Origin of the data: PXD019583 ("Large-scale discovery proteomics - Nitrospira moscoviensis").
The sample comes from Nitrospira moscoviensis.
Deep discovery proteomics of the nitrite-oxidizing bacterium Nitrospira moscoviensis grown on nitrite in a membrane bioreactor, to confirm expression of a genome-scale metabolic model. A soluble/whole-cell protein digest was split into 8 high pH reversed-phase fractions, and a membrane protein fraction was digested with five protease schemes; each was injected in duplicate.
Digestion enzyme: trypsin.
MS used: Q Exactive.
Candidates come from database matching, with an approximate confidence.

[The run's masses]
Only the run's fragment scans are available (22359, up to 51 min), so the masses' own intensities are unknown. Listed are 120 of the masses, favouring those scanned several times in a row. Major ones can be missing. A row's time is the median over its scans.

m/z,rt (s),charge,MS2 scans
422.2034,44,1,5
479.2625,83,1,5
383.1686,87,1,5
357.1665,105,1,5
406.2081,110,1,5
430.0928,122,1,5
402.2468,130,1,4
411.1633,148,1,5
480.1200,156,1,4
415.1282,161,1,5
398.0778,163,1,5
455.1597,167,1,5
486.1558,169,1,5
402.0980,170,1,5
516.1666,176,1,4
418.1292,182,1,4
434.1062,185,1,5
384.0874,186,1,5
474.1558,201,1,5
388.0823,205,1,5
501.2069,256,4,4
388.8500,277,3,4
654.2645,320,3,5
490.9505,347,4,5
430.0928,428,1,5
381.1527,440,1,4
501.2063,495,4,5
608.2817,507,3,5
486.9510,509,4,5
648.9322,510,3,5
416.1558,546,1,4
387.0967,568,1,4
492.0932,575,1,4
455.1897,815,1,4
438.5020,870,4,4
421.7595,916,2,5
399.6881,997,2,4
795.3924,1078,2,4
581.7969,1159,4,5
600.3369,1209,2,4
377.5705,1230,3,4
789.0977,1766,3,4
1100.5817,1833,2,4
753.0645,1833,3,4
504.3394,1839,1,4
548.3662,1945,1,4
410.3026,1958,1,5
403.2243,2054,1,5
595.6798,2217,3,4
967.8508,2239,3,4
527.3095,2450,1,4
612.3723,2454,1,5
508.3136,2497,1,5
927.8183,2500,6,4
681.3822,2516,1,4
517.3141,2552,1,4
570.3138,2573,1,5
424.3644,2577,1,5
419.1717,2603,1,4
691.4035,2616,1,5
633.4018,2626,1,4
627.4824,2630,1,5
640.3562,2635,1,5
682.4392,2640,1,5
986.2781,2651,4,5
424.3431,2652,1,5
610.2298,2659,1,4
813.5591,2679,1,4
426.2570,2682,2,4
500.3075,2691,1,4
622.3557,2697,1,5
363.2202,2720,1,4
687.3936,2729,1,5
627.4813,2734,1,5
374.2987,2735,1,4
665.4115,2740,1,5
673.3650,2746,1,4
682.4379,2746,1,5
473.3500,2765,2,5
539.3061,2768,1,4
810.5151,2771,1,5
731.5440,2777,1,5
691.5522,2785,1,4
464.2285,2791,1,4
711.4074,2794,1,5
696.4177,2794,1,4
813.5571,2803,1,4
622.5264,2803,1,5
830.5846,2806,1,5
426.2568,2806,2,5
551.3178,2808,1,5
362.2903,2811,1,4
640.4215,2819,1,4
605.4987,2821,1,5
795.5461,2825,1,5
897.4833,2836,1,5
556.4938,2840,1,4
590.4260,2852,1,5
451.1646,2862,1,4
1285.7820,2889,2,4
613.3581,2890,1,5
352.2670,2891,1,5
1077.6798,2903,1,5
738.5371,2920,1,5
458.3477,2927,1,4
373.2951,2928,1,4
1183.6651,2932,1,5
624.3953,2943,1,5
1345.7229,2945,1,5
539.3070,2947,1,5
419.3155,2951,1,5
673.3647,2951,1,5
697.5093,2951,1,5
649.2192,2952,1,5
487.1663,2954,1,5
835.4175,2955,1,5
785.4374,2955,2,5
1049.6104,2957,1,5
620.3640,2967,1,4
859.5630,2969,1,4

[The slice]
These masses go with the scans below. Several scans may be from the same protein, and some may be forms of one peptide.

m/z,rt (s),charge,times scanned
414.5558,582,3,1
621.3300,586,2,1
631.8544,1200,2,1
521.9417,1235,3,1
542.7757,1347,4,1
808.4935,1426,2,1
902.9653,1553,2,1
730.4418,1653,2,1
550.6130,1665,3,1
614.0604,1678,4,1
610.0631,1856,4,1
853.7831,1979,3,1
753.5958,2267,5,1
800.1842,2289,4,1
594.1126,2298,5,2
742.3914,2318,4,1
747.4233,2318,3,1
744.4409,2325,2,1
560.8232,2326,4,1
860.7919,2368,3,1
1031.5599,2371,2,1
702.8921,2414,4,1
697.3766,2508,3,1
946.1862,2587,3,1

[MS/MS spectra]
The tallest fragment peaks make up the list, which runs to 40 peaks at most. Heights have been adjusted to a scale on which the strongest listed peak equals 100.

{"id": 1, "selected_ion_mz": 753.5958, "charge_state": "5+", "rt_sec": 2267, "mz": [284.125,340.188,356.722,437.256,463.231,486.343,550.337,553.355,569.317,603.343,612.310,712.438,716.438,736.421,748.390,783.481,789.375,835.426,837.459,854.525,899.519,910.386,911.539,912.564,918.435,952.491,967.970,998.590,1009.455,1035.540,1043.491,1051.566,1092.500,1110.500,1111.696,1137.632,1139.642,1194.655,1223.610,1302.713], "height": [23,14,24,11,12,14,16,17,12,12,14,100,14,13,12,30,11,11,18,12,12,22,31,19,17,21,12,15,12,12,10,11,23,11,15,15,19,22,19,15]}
Possible peptides:
  GSDIVHDADVTILTPDLHIATLDKDASLDIEMTVK via the M+2 peak (confidence 60%)
From: DNA-directed RNA polymerase subunit alpha (rpoA, A0A0K2G9L2), if the peptide is right
Labelled peaks:
m/z 612.310: b12 2+
m/z 835.426: y7
m/z 910.386: b9
m/z 1009.455: b10
m/z 1035.540: y9
m/z 1092.500: b11-H2O
m/z 1110.500: b11
m/z 1223.610: b12

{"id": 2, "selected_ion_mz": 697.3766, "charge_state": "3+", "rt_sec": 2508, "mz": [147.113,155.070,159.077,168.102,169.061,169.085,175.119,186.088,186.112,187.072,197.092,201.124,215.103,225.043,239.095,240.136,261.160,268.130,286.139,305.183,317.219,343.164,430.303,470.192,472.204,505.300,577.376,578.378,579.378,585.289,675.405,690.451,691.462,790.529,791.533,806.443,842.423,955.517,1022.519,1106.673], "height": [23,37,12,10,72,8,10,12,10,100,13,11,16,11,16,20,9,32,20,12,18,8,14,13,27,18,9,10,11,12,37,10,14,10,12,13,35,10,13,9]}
Possible peptides:
  [Formyl]-SLNEIKEILSEMGLSLGTK (confidence 85%)
From: DNA-directed RNA polymerase subunit alpha (rpoA, A0A0K2G9L2)
Labelled peaks:
m/z 147.113: y1
m/z 201.124: a2
m/z 305.183: y3
m/z 343.164: b3
m/z 472.204: b4
m/z 505.300: y5
m/z 585.289: b5
m/z 675.405: y7
m/z 806.443: y8
m/z 842.423: b7
m/z 955.517: b8
m/z 1022.519: y10

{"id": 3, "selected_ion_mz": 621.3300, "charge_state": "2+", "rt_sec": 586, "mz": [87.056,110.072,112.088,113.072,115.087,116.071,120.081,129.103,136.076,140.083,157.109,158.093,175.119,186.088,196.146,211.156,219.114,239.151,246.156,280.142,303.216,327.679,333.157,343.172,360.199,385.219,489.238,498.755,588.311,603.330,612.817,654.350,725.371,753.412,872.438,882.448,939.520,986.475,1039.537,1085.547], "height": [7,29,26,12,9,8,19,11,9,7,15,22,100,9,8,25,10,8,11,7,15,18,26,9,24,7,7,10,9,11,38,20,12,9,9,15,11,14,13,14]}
Possible peptides:
  RVNFHVENAR (confidence 99%)
From: DNA-directed RNA polymerase subunit alpha (rpoA, A0A0K2G9L2)
Labelled peaks:
m/z 87.056: imm N
m/z 110.072: imm H
m/z 112.088: imm R-NH3
m/z 120.081: imm F
m/z 157.109: y1-H2O
m/z 158.093: y1-NH3
m/z 175.119: y1
m/z 186.088: internal NA
m/z 239.151: b2-NH3
m/z 246.156: y2
m/z 327.679: b5 2+
m/z 343.172: y3-NH3
m/z 360.199: y3
m/z 489.238: y4
m/z 498.755: b8 2+
m/z 588.311: y5
m/z 612.817: prec-NH3 2+
m/z 654.350: b5
m/z 725.371: y6
m/z 753.412: b6
m/z 872.438: y7
m/z 882.448: b7
m/z 986.475: y8
m/z 1085.547: y9

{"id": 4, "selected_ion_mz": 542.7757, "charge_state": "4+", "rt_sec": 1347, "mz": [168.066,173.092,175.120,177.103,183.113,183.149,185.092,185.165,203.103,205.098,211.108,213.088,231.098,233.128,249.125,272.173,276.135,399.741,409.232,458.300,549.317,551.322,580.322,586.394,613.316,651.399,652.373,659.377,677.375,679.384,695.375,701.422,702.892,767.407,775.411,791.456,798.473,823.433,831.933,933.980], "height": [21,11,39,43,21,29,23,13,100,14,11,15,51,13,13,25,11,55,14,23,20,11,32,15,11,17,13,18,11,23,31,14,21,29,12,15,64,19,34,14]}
Possible peptides:
  TEAGFEESQREINKNLFR (confidence 99%)
From: DNA-directed RNA polymerase subunit alpha (rpoA, A0A0K2G9L2)
Labelled peaks:
m/z 175.120: y1
m/z 203.103: a2
m/z 213.088: b2-H2O
m/z 231.098: b2
m/z 276.135: internal AGF
m/z 549.317: y4
m/z 659.377: y10 2+
m/z 702.892: y11 2+
m/z 767.407: y12 2+
m/z 791.456: y6
m/z 831.933: y13 2+
m/z 933.980: y15 2+

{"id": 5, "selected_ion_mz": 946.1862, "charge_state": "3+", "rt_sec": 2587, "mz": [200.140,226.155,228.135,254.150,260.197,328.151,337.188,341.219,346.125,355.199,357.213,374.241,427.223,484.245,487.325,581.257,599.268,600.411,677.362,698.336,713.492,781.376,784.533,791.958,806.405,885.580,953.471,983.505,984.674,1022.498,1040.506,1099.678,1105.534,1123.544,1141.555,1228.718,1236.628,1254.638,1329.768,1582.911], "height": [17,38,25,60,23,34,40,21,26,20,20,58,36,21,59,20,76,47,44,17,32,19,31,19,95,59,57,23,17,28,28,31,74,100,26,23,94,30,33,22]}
Possible peptides:
  [Formyl]-IEGVLHEFSTIPGVTEDVTAIILNIK (confidence 90%)
From: DNA-directed RNA polymerase subunit alpha (rpoA, A0A0K2G9L2)
Labelled peaks:
m/z 200.140: internal LN-CO
m/z 228.135: internal LN
m/z 254.150: internal PGV
m/z 260.197: y2
m/z 328.151: b3
m/z 341.219: internal ILN
m/z 346.125: internal TED
m/z 355.199: internal PGVT
m/z 357.213: y3-NH3
m/z 374.241: y3
m/z 427.223: b4
m/z 484.245: internal PGVTE
m/z 487.325: y4
m/z 599.268: internal PGVTED
m/z 600.411: y5
m/z 677.362: b6
m/z 713.492: y6
m/z 784.533: y7
m/z 791.958: y15 2+
m/z 806.405: b7
m/z 885.580: y8
m/z 953.471: b8
m/z 1022.498: b9-H2O
m/z 1040.506: b9
m/z 1099.678: y10
m/z 1123.544: b10-H2O
m/z 1141.555: b10
m/z 1228.718: y11
m/z 1236.628: b11-H2O
m/z 1254.638: b11
m/z 1329.768: y12
m/z 1582.911: y15

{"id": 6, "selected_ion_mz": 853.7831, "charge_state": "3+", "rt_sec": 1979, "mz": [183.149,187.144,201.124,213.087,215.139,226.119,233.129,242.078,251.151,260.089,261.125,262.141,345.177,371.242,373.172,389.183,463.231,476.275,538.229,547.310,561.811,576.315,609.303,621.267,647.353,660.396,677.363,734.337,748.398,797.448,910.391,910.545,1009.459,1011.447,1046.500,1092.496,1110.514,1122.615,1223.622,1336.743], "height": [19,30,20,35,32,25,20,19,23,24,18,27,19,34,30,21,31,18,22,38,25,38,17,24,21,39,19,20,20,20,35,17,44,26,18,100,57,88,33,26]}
Possible peptides:
  GSDIVHDADVTILTPDLHIATLDK (confidence 99%)
From: DNA-directed RNA polymerase subunit alpha (rpoA, A0A0K2G9L2)
Labelled peaks:
m/z 187.144: internal TI-CO
m/z 201.124: internal VT
m/z 213.087: internal PD
m/z 215.139: internal TI
m/z 242.078: b3-H2O
m/z 251.151: internal LH
m/z 260.089: b3
m/z 262.141: y2
m/z 345.177: a4
m/z 373.172: b4
m/z 389.183: b8-H2O 2+
m/z 463.231: internal PDLH
m/z 476.275: y4
m/z 547.310: y5
m/z 561.811: y10 2+
m/z 576.315: internal PDLHI
m/z 609.303: b6
m/z 647.353: internal PDLHIA
m/z 660.396: y6
m/z 797.448: y7
m/z 910.391: b9
m/z 910.545: y8
m/z 1009.459: b10
m/z 1092.496: b11-H2O
m/z 1110.514: b11
m/z 1122.615: y10
m/z 1336.743: y12

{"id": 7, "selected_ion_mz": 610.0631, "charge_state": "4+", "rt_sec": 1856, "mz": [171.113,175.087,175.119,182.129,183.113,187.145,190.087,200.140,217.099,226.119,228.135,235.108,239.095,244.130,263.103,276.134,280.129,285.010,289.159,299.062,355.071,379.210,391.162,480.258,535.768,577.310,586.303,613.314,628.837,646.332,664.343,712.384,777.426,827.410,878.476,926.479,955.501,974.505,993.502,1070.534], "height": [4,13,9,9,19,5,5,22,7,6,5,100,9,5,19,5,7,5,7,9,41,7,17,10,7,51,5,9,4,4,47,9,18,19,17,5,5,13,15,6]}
Possible peptides:
  DFQVPMRVEVDKDTLSPTFGR (confidence 99%)
From: DNA-directed RNA polymerase subunit alpha (rpoA, A0A0K2G9L2)
Labelled peaks:
m/z 175.119: y1
m/z 200.140: internal QV-CO
m/z 228.135: internal QV
m/z 235.108: a2
m/z 244.130: internal DK
m/z 263.103: b2
m/z 276.134: internal FQ
m/z 289.159: y5 2+
m/z 379.210: y3
m/z 391.162: b3
m/z 480.258: y4
m/z 577.310: y5
m/z 613.314: internal PMRVE
m/z 646.332: y6-H2O
m/z 664.343: y6
m/z 712.384: internal PMRVEV
m/z 777.426: y7
m/z 878.476: y8
m/z 974.505: y17 2+
m/z 993.502: y9

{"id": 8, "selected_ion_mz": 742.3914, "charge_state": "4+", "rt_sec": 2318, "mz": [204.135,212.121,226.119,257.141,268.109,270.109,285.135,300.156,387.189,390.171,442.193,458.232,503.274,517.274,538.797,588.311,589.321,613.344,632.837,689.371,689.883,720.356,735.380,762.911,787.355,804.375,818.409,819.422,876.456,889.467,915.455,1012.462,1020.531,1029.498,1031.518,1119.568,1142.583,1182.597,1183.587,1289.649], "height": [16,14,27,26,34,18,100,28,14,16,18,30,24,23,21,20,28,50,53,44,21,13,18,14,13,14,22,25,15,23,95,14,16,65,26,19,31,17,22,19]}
Possible peptides:
  DALSTAAGILREHIDIFINPEERAEGK via the M+1 peak (confidence 90%)
From: DNA-directed RNA polymerase subunit alpha (rpoA, A0A0K2G9L2)
Labelled peaks:
m/z 204.135: y2
m/z 300.156: b3
m/z 387.189: b4
m/z 458.232: y8 2+
m/z 818.409: y7
m/z 889.467: y24 3+
m/z 915.455: y8
m/z 1012.462: y9-NH3
m/z 1029.498: y9
m/z 1142.583: y10
m/z 1289.649: y11

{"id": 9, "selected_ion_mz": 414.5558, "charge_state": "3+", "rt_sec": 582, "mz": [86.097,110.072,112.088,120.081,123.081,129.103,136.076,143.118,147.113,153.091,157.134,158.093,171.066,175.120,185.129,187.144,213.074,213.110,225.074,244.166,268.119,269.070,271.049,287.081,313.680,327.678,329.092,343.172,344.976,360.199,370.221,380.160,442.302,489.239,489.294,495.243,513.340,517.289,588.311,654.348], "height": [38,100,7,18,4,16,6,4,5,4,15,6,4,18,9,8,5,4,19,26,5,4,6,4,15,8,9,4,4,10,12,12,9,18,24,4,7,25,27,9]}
Same neutral mass as scan 3, at another charge and at about the same time. Recurring here: that scan's b5, b5 2+, y1, y3, y4 and y5.
Possible peptides:
  RVNFHVENAR (confidence 99%)
From: DNA-directed RNA polymerase subunit alpha (rpoA, A0A0K2G9L2)
Labelled peaks:
m/z 110.072: imm H
m/z 112.088: imm R-NH3
m/z 120.081: imm F
m/z 158.093: y1-NH3
m/z 175.120: y1
m/z 327.678: b5 2+
m/z 343.172: y3-NH3
m/z 360.199: y3
m/z 370.221: b3
m/z 489.239: y4
m/z 489.294: a4
m/z 517.289: b4
m/z 588.311: y5
m/z 654.348: b5

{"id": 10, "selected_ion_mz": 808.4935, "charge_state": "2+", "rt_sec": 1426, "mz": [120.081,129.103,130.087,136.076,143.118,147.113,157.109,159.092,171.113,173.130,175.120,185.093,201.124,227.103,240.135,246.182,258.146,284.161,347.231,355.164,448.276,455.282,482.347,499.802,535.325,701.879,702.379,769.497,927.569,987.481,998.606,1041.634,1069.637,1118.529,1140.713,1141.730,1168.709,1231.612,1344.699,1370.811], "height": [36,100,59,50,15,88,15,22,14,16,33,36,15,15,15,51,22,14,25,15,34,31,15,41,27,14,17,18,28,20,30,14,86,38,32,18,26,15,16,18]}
Possible peptides:
  RVLLSSLTGAAVTTVK (confidence 99%)
From: DNA-directed RNA polymerase subunit alpha (rpoA, A0A0K2G9L2)
Labelled peaks:
m/z 129.103: y1-H2O
m/z 130.087: y1-NH3
m/z 143.118: internal AV-CO
m/z 147.113: y1
m/z 171.113: internal AV
m/z 173.130: internal LS-CO
m/z 201.124: internal LS
m/z 246.182: y2
m/z 347.231: y3
m/z 448.276: y4
m/z 455.282: b9-H2O 2+
m/z 482.347: b4
m/z 499.802: b10 2+
m/z 535.325: b11 2+
m/z 769.497: b7
m/z 927.569: b9
m/z 998.606: b10
m/z 1069.637: b11
m/z 1140.713: a12
m/z 1168.709: b12
m/z 1370.811: b14

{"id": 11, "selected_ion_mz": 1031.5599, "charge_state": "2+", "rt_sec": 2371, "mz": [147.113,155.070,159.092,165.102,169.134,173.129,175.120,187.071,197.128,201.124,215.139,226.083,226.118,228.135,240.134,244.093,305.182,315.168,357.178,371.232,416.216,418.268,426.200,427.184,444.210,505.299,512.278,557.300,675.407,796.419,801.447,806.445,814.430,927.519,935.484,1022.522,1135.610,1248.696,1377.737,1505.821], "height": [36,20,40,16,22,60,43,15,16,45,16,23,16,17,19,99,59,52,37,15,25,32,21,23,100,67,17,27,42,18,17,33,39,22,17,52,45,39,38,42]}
Relative to scan 2, this peptide measures about 28.00 Da lighter. Shared peaks include that scan's y1, y3, y5, y7, y8 and y10. Moved by the same mass: that scan's b3 to 315.168, b4 to 444.210, b5 to 557.300, b7 to 814.430, b8 to 927.519.
Possible peptides:
  SLNEIKEILSEMGLSLGTK (confidence 99%)
From: DNA-directed RNA polymerase subunit alpha (rpoA, A0A0K2G9L2)
Labelled peaks:
m/z 147.113: y1
m/z 173.129: a2
m/z 201.124: b2
m/z 226.083: internal NE-H2O
m/z 228.135: internal LN
m/z 244.093: internal NE
m/z 305.182: y3
m/z 315.168: b3
m/z 357.178: internal LNE
m/z 371.232: internal EIK
m/z 416.216: a4
m/z 418.268: y4
m/z 426.200: b4-H2O
m/z 427.184: b4-NH3
m/z 444.210: b4
m/z 505.299: y5
m/z 557.300: b5
m/z 675.407: y7
m/z 796.419: b7-H2O
m/z 801.447: y15-NH3 2+
m/z 806.445: y8
m/z 814.430: b7
m/z 927.519: b8
m/z 935.484: y9
m/z 1022.522: y10
m/z 1135.610: y11
m/z 1248.696: y12
m/z 1377.737: y13
m/z 1505.821: y14

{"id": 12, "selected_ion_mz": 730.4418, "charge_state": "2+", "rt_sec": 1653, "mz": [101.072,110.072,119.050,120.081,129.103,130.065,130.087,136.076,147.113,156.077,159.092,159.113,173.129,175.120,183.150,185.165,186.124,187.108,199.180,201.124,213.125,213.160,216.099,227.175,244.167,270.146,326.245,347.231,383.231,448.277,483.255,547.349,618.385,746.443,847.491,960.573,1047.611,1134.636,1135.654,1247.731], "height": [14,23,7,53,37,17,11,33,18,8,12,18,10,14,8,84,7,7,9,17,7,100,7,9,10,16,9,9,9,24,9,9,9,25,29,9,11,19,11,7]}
Compared with scan 10, the neutral mass is about 156.10 Da lighter. Shared peaks include that scan's y1, y3 and y4. Shifted by that mass: scan 10's b4 to 326.245 (b3 here).
Possible peptides:
  VLLSSLTGAAVTTVK (confidence 99%)
From: DNA-directed RNA polymerase subunit alpha (rpoA, A0A0K2G9L2)
Labelled peaks:
m/z 129.103: y1-H2O
m/z 130.087: y1-NH3
m/z 147.113: y1
m/z 173.129: internal LS-CO
m/z 185.165: a2
m/z 199.180: internal LL-CO
m/z 201.124: internal LS
m/z 213.160: b2
m/z 227.175: internal LL
m/z 326.245: b3
m/z 347.231: y3
m/z 448.277: y4
m/z 547.349: y5
m/z 618.385: y6
m/z 746.443: y8
m/z 847.491: y9
m/z 960.573: y10
m/z 1047.611: y11
m/z 1134.636: y12
m/z 1247.731: y13

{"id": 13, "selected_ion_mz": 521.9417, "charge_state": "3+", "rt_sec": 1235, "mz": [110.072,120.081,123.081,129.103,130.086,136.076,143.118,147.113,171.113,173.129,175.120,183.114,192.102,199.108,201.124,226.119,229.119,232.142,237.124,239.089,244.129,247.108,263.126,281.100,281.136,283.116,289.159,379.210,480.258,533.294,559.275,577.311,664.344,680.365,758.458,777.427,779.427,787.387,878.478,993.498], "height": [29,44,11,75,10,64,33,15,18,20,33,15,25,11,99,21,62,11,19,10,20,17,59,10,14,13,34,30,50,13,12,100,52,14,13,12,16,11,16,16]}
Relative to scan 7, the neutral mass is about 873.42 Da lighter. The peaks in common include that scan's y3, y4, y5, y5 2+, y6, y7, y8 and y9.
Possible peptides:
  VEVDKDTLSPTFGR (confidence 99%)
From: DNA-directed RNA polymerase subunit alpha (rpoA, A0A0K2G9L2)
Labelled peaks:
m/z 120.081: imm F
m/z 171.113: internal PT-CO
m/z 175.120: y1
m/z 199.108: internal PT
m/z 201.124: a2
m/z 229.119: b2
m/z 232.142: y2
m/z 244.129: internal DK
m/z 289.159: y5 2+
m/z 379.210: y3
m/z 480.258: y4
m/z 577.311: y5
m/z 664.344: y6
m/z 777.427: y7
m/z 787.387: b7
m/z 878.478: y8
m/z 993.498: y9

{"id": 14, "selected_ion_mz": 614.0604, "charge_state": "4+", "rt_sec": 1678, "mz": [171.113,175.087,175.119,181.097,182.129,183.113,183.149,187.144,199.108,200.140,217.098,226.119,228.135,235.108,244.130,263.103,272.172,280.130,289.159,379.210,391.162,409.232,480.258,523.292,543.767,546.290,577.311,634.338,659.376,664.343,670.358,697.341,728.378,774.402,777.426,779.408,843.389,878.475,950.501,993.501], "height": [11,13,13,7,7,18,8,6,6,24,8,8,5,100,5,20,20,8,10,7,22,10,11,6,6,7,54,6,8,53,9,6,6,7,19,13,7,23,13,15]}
Relative to scan 7, this peptide measures about 15.99 Da heavier. Recurring here: scan 7's y3, y4, y5, y5 2+, y6, y7, y8 and y9.
Possible peptides:
  DFQVPM[Oxidation]RVEVDKDTLSPTFGR (confidence 99%)
From: DNA-directed RNA polymerase subunit alpha (rpoA, A0A0K2G9L2)
Labelled peaks:
m/z 171.113: internal PT-CO
m/z 175.119: y1
m/z 181.097: internal PT-H2O
m/z 199.108: internal PT
m/z 200.140: internal QV-CO
m/z 228.135: internal QV
m/z 235.108: a2
m/z 244.130: internal DK
m/z 263.103: b2
m/z 289.159: y5 2+
m/z 379.210: y3
m/z 391.162: b3
m/z 480.258: y4
m/z 577.311: y5
m/z 664.343: y6
m/z 728.378: internal PM[Oxidation]RVEV
m/z 777.426: y7
m/z 878.475: y8
m/z 993.501: y9

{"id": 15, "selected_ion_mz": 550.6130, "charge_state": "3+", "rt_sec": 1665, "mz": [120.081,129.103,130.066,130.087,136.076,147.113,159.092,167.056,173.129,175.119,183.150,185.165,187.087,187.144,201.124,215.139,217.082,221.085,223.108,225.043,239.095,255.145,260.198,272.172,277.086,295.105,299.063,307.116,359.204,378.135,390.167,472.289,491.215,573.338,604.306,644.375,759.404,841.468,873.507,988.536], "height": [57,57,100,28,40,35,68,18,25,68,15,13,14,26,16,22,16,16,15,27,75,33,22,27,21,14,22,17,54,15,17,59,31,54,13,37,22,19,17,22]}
Possible peptides:
  LTM[Oxidation]EIWTDATISPR (confidence 99%)
From: DNA-directed RNA polymerase subunit alpha (rpoA, A0A0K2G9L2)
Labelled peaks:
m/z 159.092: imm W
m/z 173.129: internal IS-CO
m/z 175.119: y1
m/z 187.144: a2
m/z 201.124: internal IS
m/z 215.139: b2
m/z 217.082: internal TD
m/z 255.145: y2-NH3
m/z 272.172: y2
m/z 277.086: internal M[Oxidation]E
m/z 359.204: y3
m/z 378.135: internal TM[Oxidation]E
m/z 390.167: internal M[Oxidation]EI
m/z 472.289: y4
m/z 491.215: b4
m/z 573.338: y5
m/z 604.306: b5
m/z 644.375: y6
m/z 759.404: y7

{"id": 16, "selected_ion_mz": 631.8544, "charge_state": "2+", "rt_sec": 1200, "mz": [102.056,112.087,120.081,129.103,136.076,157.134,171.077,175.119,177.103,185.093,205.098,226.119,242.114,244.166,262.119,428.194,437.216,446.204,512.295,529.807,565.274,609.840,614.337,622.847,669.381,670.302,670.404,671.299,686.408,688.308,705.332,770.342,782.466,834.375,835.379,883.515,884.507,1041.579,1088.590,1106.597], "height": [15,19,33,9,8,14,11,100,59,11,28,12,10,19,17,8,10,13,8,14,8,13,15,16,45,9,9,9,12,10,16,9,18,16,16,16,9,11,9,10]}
Possible peptides:
  GFGTTIGNALRR (confidence 90%)
From: DNA-directed RNA polymerase subunit alpha (rpoA, A0A0K2G9L2)
Labelled peaks:
m/z 112.087: imm R-NH3
m/z 120.081: imm F
m/z 175.119: y1
m/z 177.103: a2
m/z 205.098: b2
m/z 262.119: b3
m/z 446.204: b5-H2O
m/z 529.807: y10 2+
m/z 622.847: prec-H2O 2+
m/z 669.381: y6-NH3
m/z 686.408: y6
m/z 782.466: y7-NH3
m/z 883.515: y8-NH3
m/z 1041.579: y10-NH3
m/z 1088.590: b11

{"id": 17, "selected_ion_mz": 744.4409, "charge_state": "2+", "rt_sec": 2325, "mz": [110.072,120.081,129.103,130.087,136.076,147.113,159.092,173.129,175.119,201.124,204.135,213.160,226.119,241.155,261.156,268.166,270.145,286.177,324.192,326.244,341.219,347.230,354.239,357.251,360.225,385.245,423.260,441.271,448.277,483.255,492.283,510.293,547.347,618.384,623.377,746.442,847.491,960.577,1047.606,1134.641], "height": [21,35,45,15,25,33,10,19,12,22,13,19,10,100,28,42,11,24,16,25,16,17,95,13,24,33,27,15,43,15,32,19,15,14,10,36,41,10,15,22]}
Against scan 12, this peptide measures about 28.00 Da heavier. The peaks in common include that scan's y4, y5, y6, y8, y9, y10, y11 and y12. Moved by the same mass: that scan's b2 to 241.155, b3 to 354.239.
Possible peptides:
  [Formyl]-VLLSSLTGAAVTTVK (confidence 90%)
From: DNA-directed RNA polymerase subunit alpha (rpoA, A0A0K2G9L2)
Labelled peaks:
m/z 129.103: y1-H2O
m/z 130.087: y1-NH3
m/z 147.113: y1
m/z 173.129: internal LS-CO
m/z 201.124: internal LS
m/z 213.160: a2
m/z 241.155: b2
m/z 326.244: a3
m/z 347.230: y3
m/z 354.239: b3
m/z 423.260: b4-H2O
m/z 441.271: b4
m/z 448.277: y4
m/z 510.293: b5-H2O
m/z 547.347: y5
m/z 618.384: y6
m/z 623.377: b6-H2O
m/z 746.442: y8
m/z 847.491: y9
m/z 960.577: y10
m/z 1047.606: y11
m/z 1134.641: y12

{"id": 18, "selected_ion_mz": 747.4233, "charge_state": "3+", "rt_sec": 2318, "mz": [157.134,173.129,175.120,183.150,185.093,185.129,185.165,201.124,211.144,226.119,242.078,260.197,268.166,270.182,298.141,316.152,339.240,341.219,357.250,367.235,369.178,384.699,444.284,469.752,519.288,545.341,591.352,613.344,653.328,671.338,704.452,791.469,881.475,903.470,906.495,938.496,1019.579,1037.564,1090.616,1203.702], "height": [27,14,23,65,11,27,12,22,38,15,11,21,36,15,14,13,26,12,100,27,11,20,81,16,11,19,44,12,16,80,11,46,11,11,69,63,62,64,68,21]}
Possible peptides:
  NKEEGLPIGVIAIDSIFSPIK (confidence 99%)
From: DNA-directed RNA polymerase subunit alpha (rpoA, A0A0K2G9L2)
Labelled peaks:
m/z 157.134: internal IA-CO
m/z 173.129: internal SI-CO
m/z 183.150: internal LP-CO
m/z 185.093: internal SP
m/z 185.129: internal IA
m/z 201.124: internal SI
m/z 211.144: internal LP
m/z 226.119: b2-NH3
m/z 260.197: y2
m/z 268.166: internal GLP
m/z 270.182: internal IGV
m/z 298.141: internal IDS-H2O
m/z 316.152: internal IDS
m/z 339.240: y3-H2O
m/z 341.219: internal GVIA
m/z 357.250: y3
m/z 367.235: internal PIGV
m/z 384.699: b7 2+
m/z 444.284: y4
m/z 469.752: b9 2+
m/z 519.288: b10 2+
m/z 591.352: y5
m/z 653.328: b6-H2O
m/z 671.338: b6
m/z 791.469: y7
m/z 881.475: b8
m/z 906.495: y8
m/z 938.496: b9
m/z 1019.579: y9
m/z 1037.564: b10
m/z 1090.616: y10
m/z 1203.702: y11

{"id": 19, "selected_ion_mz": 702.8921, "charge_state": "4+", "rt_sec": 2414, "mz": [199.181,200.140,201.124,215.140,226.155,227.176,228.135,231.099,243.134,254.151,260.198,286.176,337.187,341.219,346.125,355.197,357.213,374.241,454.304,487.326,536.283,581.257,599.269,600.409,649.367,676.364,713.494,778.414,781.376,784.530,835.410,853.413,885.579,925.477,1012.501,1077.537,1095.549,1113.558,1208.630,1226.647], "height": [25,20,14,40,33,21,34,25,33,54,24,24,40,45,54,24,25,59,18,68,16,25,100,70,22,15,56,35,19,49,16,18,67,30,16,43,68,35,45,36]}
Relative to scan 5, the neutral mass is about 28.00 Da lighter. The peaks in common include that scan's y2, y3, y4, y5, y6, y7 and y8. Moved by the same mass: that scan's b6 to 649.367, b7 to 778.414, b8 to 925.477, b10 to 1113.558, b11 to 1226.647.
Possible peptides:
  IEGVLHEFSTIPGVTEDVTAIILNIK (confidence 99%)
From: DNA-directed RNA polymerase subunit alpha (rpoA, A0A0K2G9L2)
Labelled peaks:
m/z 199.181: internal II-CO
m/z 200.140: internal LN-CO
m/z 201.124: internal VT
m/z 215.140: a2
m/z 227.176: internal II
m/z 228.135: internal LN
m/z 231.099: internal TE
m/z 243.134: b2
m/z 254.151: internal PGV
m/z 260.198: y2
m/z 286.176: internal TAI
m/z 341.219: internal ILN
m/z 346.125: internal TED
m/z 355.197: internal PGVT
m/z 357.213: y3-NH3
m/z 374.241: y3
m/z 454.304: internal IILN
m/z 487.326: y4
m/z 599.269: internal PGVTED
m/z 600.409: y5
m/z 649.367: b6
m/z 713.494: y6
m/z 778.414: b7
m/z 784.530: y7
m/z 885.579: y8
m/z 925.477: b8
m/z 1095.549: b10-H2O
m/z 1113.558: b10
m/z 1208.630: b11-H2O
m/z 1226.647: b11

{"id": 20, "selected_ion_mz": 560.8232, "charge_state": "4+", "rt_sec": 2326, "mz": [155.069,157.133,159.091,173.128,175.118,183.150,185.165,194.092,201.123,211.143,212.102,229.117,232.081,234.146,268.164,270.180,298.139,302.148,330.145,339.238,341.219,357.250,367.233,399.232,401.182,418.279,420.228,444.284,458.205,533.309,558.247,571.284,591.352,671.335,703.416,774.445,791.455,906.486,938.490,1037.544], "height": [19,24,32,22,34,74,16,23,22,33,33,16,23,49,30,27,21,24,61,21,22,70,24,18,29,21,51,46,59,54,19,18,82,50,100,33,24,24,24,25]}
The same neutral mass as scan 18, in a different charge state and at about the same time. The peaks in common include that scan's b6, b9, b10, y3, y4, y5, y7 and y8.
Possible peptides:
  NKEEGLPIGVIAIDSIFSPIK (confidence 90%)
From: DNA-directed RNA polymerase subunit alpha (rpoA, A0A0K2G9L2)
Labelled peaks:
m/z 268.164: internal GLP
m/z 270.180: internal IGV
m/z 339.238: y3-H2O
m/z 341.219: internal GVIA
m/z 357.250: y3
m/z 367.233: internal PIGV
m/z 444.284: y4
m/z 558.247: b5
m/z 591.352: y5
m/z 671.335: b6
m/z 774.445: y7-NH3
m/z 791.455: y7
m/z 906.486: y8
m/z 938.490: b9
m/z 1037.544: b10

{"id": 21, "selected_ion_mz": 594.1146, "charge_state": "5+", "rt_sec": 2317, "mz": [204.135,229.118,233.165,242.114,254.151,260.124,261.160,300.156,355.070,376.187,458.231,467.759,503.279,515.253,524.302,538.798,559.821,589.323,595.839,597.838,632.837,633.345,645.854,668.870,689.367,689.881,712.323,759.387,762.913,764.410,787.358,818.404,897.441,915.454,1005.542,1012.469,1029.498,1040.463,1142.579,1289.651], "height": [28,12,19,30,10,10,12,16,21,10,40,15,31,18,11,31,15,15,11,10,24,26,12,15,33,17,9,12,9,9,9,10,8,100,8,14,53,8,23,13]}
Possible peptides:
  DALSTAAGILREHIDIFINPEERAEGK via the M+1 peak (confidence 90%)
From: DNA-directed RNA polymerase subunit alpha (rpoA, A0A0K2G9L2)
Labelled peaks:
m/z 204.135: y2
m/z 229.118: internal ID
m/z 233.165: internal IF-CO
m/z 242.114: internal STA-H2O
m/z 260.124: internal STA
m/z 261.160: internal IF
m/z 300.156: b3
m/z 376.187: internal DIF
m/z 458.231: y8 2+
m/z 515.253: y9 2+
m/z 712.323: internal PEERAE
m/z 759.387: y13 2+
m/z 818.404: y7
m/z 897.441: y8-H2O
m/z 915.454: y8
m/z 1012.469: y9-NH3
m/z 1029.498: y9
m/z 1142.579: y10
m/z 1289.651: y11

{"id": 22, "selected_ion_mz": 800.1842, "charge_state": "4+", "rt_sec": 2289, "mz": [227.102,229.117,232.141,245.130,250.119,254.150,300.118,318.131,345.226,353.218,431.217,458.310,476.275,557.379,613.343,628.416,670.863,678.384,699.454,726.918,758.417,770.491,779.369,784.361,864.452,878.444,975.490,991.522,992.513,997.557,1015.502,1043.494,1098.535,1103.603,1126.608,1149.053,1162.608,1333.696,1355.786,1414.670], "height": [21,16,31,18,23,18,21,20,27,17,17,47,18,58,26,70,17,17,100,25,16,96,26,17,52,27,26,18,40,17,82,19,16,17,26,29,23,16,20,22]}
Possible peptides:
  STELGKPILYLTGAHDMSDPSTIAAAVILGR (confidence 90%)
From: DUF6754 domain-containing protein (NITMOv2_3300, A0A0K2GFG0)
Labelled peaks:
m/z 232.141: y2
m/z 300.118: b3-H2O
m/z 318.131: b3
m/z 345.226: y3
m/z 431.217: b4
m/z 458.310: y4
m/z 557.379: y5
m/z 628.416: y6
m/z 678.384: b13-H2O 2+
m/z 699.454: y7
m/z 770.491: y8
m/z 1015.502: b19 2+
m/z 1098.535: b21-H2O 2+
m/z 1149.053: b22-H2O 2+

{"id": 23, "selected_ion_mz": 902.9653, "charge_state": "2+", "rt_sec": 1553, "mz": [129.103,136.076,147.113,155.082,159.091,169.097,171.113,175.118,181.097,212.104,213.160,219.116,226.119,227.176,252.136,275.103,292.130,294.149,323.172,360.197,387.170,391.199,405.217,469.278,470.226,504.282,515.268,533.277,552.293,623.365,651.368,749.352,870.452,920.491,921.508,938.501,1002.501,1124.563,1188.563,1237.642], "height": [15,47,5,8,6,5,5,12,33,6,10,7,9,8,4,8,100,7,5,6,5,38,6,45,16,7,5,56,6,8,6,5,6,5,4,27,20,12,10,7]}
Possible peptides:
  YQVLLGEPGVTDPAAM[Oxidation]K (confidence 99%)
From: DUF6754 domain-containing protein (NITMOv2_3300, A0A0K2GFG0)
Labelled peaks:
m/z 129.103: y1-H2O
m/z 136.076: imm Y
m/z 147.113: y1
m/z 155.082: internal PG
m/z 169.097: internal PA
m/z 171.113: internal LG
m/z 213.160: internal VL
m/z 227.176: internal LL
m/z 275.103: b2-NH3
m/z 292.130: b2
m/z 294.149: y2
m/z 387.170: internal PAAM[Oxidation]
m/z 391.199: b3
m/z 469.278: y5-CH4SO
m/z 470.226: internal PGVTD
m/z 504.282: b4
m/z 533.277: y5
m/z 749.352: y7
m/z 938.501: y10-CH4SO
m/z 1002.501: y10
m/z 1124.563: y12-CH4SO
m/z 1188.563: y12
m/z 1237.642: y13-CH4SO

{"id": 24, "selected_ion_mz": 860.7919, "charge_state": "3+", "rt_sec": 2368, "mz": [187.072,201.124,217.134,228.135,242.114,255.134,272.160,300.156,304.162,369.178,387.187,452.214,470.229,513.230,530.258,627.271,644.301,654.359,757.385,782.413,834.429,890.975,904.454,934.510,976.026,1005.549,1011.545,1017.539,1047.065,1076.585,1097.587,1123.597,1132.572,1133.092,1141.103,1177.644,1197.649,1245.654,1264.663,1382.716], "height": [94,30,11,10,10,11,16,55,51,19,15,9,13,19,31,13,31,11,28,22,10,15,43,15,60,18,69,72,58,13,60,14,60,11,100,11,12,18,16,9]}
Possible peptides:
  DALSTAAGILREHIDIFINPEER (confidence 99%)
From: DNA-directed RNA polymerase subunit alpha (rpoA, A0A0K2G9L2)
Labelled peaks:
m/z 187.072: b2
m/z 201.124: internal LS
m/z 228.135: internal IN
m/z 272.160: a3
m/z 300.156: b3
m/z 304.162: y2
m/z 369.178: b4-H2O
m/z 387.187: b4
m/z 470.229: b5-H2O
m/z 513.230: y4-NH3
m/z 530.258: y4
m/z 627.271: y5-NH3
m/z 644.301: y5
m/z 757.385: y6
m/z 782.413: b15 2+
m/z 834.429: y13 2+
m/z 890.975: y14 2+
m/z 904.454: y7
m/z 976.026: y16 2+
m/z 1011.545: y17 2+
m/z 1017.539: y8
m/z 1047.065: y18 2+
m/z 1097.587: y19 2+
m/z 1132.572: y9
m/z 1141.103: y20 2+
m/z 1197.649: y21 2+
m/z 1245.654: y10
m/z 1382.716: y11

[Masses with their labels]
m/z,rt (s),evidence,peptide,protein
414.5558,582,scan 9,RVNFHVENAR,rpoA
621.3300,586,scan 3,RVNFHVENAR,rpoA
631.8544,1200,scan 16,GFGTTIGNALRR,rpoA
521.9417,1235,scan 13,VEVDKDTLSPTFGR,rpoA
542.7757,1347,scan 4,TEAGFEESQREINKNLFR,rpoA
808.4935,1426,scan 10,RVLLSSLTGAAVTTVK,rpoA
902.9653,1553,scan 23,YQVLLGEPGVTDPAAM[Oxidation]K,DUF6754 domain-containing protein (A0A0K2GFG0)
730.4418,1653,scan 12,VLLSSLTGAAVTTVK,rpoA
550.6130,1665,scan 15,LTM[Oxidation]EIWTDATISPR,rpoA
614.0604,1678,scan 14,DFQVPM[Oxidation]RVEVDKDTLSPTFGR,rpoA
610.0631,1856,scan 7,DFQVPMRVEVDKDTLSPTFGR,rpoA
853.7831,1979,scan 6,GSDIVHDADVTILTPDLHIATLDK,rpoA
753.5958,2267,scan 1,GSDIVHDADVTILTPDLHIATLDKDASLDIEMTVK via the M+2 peak (uncertain),"rpoA, if the peptide is right"
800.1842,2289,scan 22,STELGKPILYLTGAHDMSDPSTIAAAVILGR,DUF6754 domain-containing protein (A0A0K2GFG0)
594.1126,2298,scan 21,DALSTAAGILREHIDIFINPEERAEGK via the M+1 peak,rpoA
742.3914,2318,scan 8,DALSTAAGILREHIDIFINPEERAEGK via the M+1 peak,rpoA
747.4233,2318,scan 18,NKEEGLPIGVIAIDSIFSPIK,rpoA
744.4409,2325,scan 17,[Formyl]-VLLSSLTGAAVTTVK,rpoA
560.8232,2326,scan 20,NKEEGLPIGVIAIDSIFSPIK,rpoA
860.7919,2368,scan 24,DALSTAAGILREHIDIFINPEER,rpoA
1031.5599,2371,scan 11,SLNEIKEILSEMGLSLGTK,rpoA
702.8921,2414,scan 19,IEGVLHEFSTIPGVTEDVTAIILNIK,rpoA
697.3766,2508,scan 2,[Formyl]-SLNEIKEILSEMGLSLGTK,rpoA
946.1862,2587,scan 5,[Formyl]-IEGVLHEFSTIPGVTEDVTAIILNIK,rpoA

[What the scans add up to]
- Scans 2, 3, 4, 5, 6, 7, 8, 9, 10, 11, 12, 13, 14, 15, 16, 17, 18, 19, 20, 21 and 24: 14 peptides of DNA-directed RNA polymerase subunit alpha (rpoA, A0A0K2G9L2). These scans cover residues 7-27, 36-88, 114-137, 159-189, 199-257 and 301-319 of its 332 residues. Scan 1 may belong here too.
- Scans 22 and 23: 2 peptides of DUF6754 domain-containing protein (NITMOv2_3300, A0A0K2GFG0). These scans cover residues 62-78 and 200-230 of its 413 residues.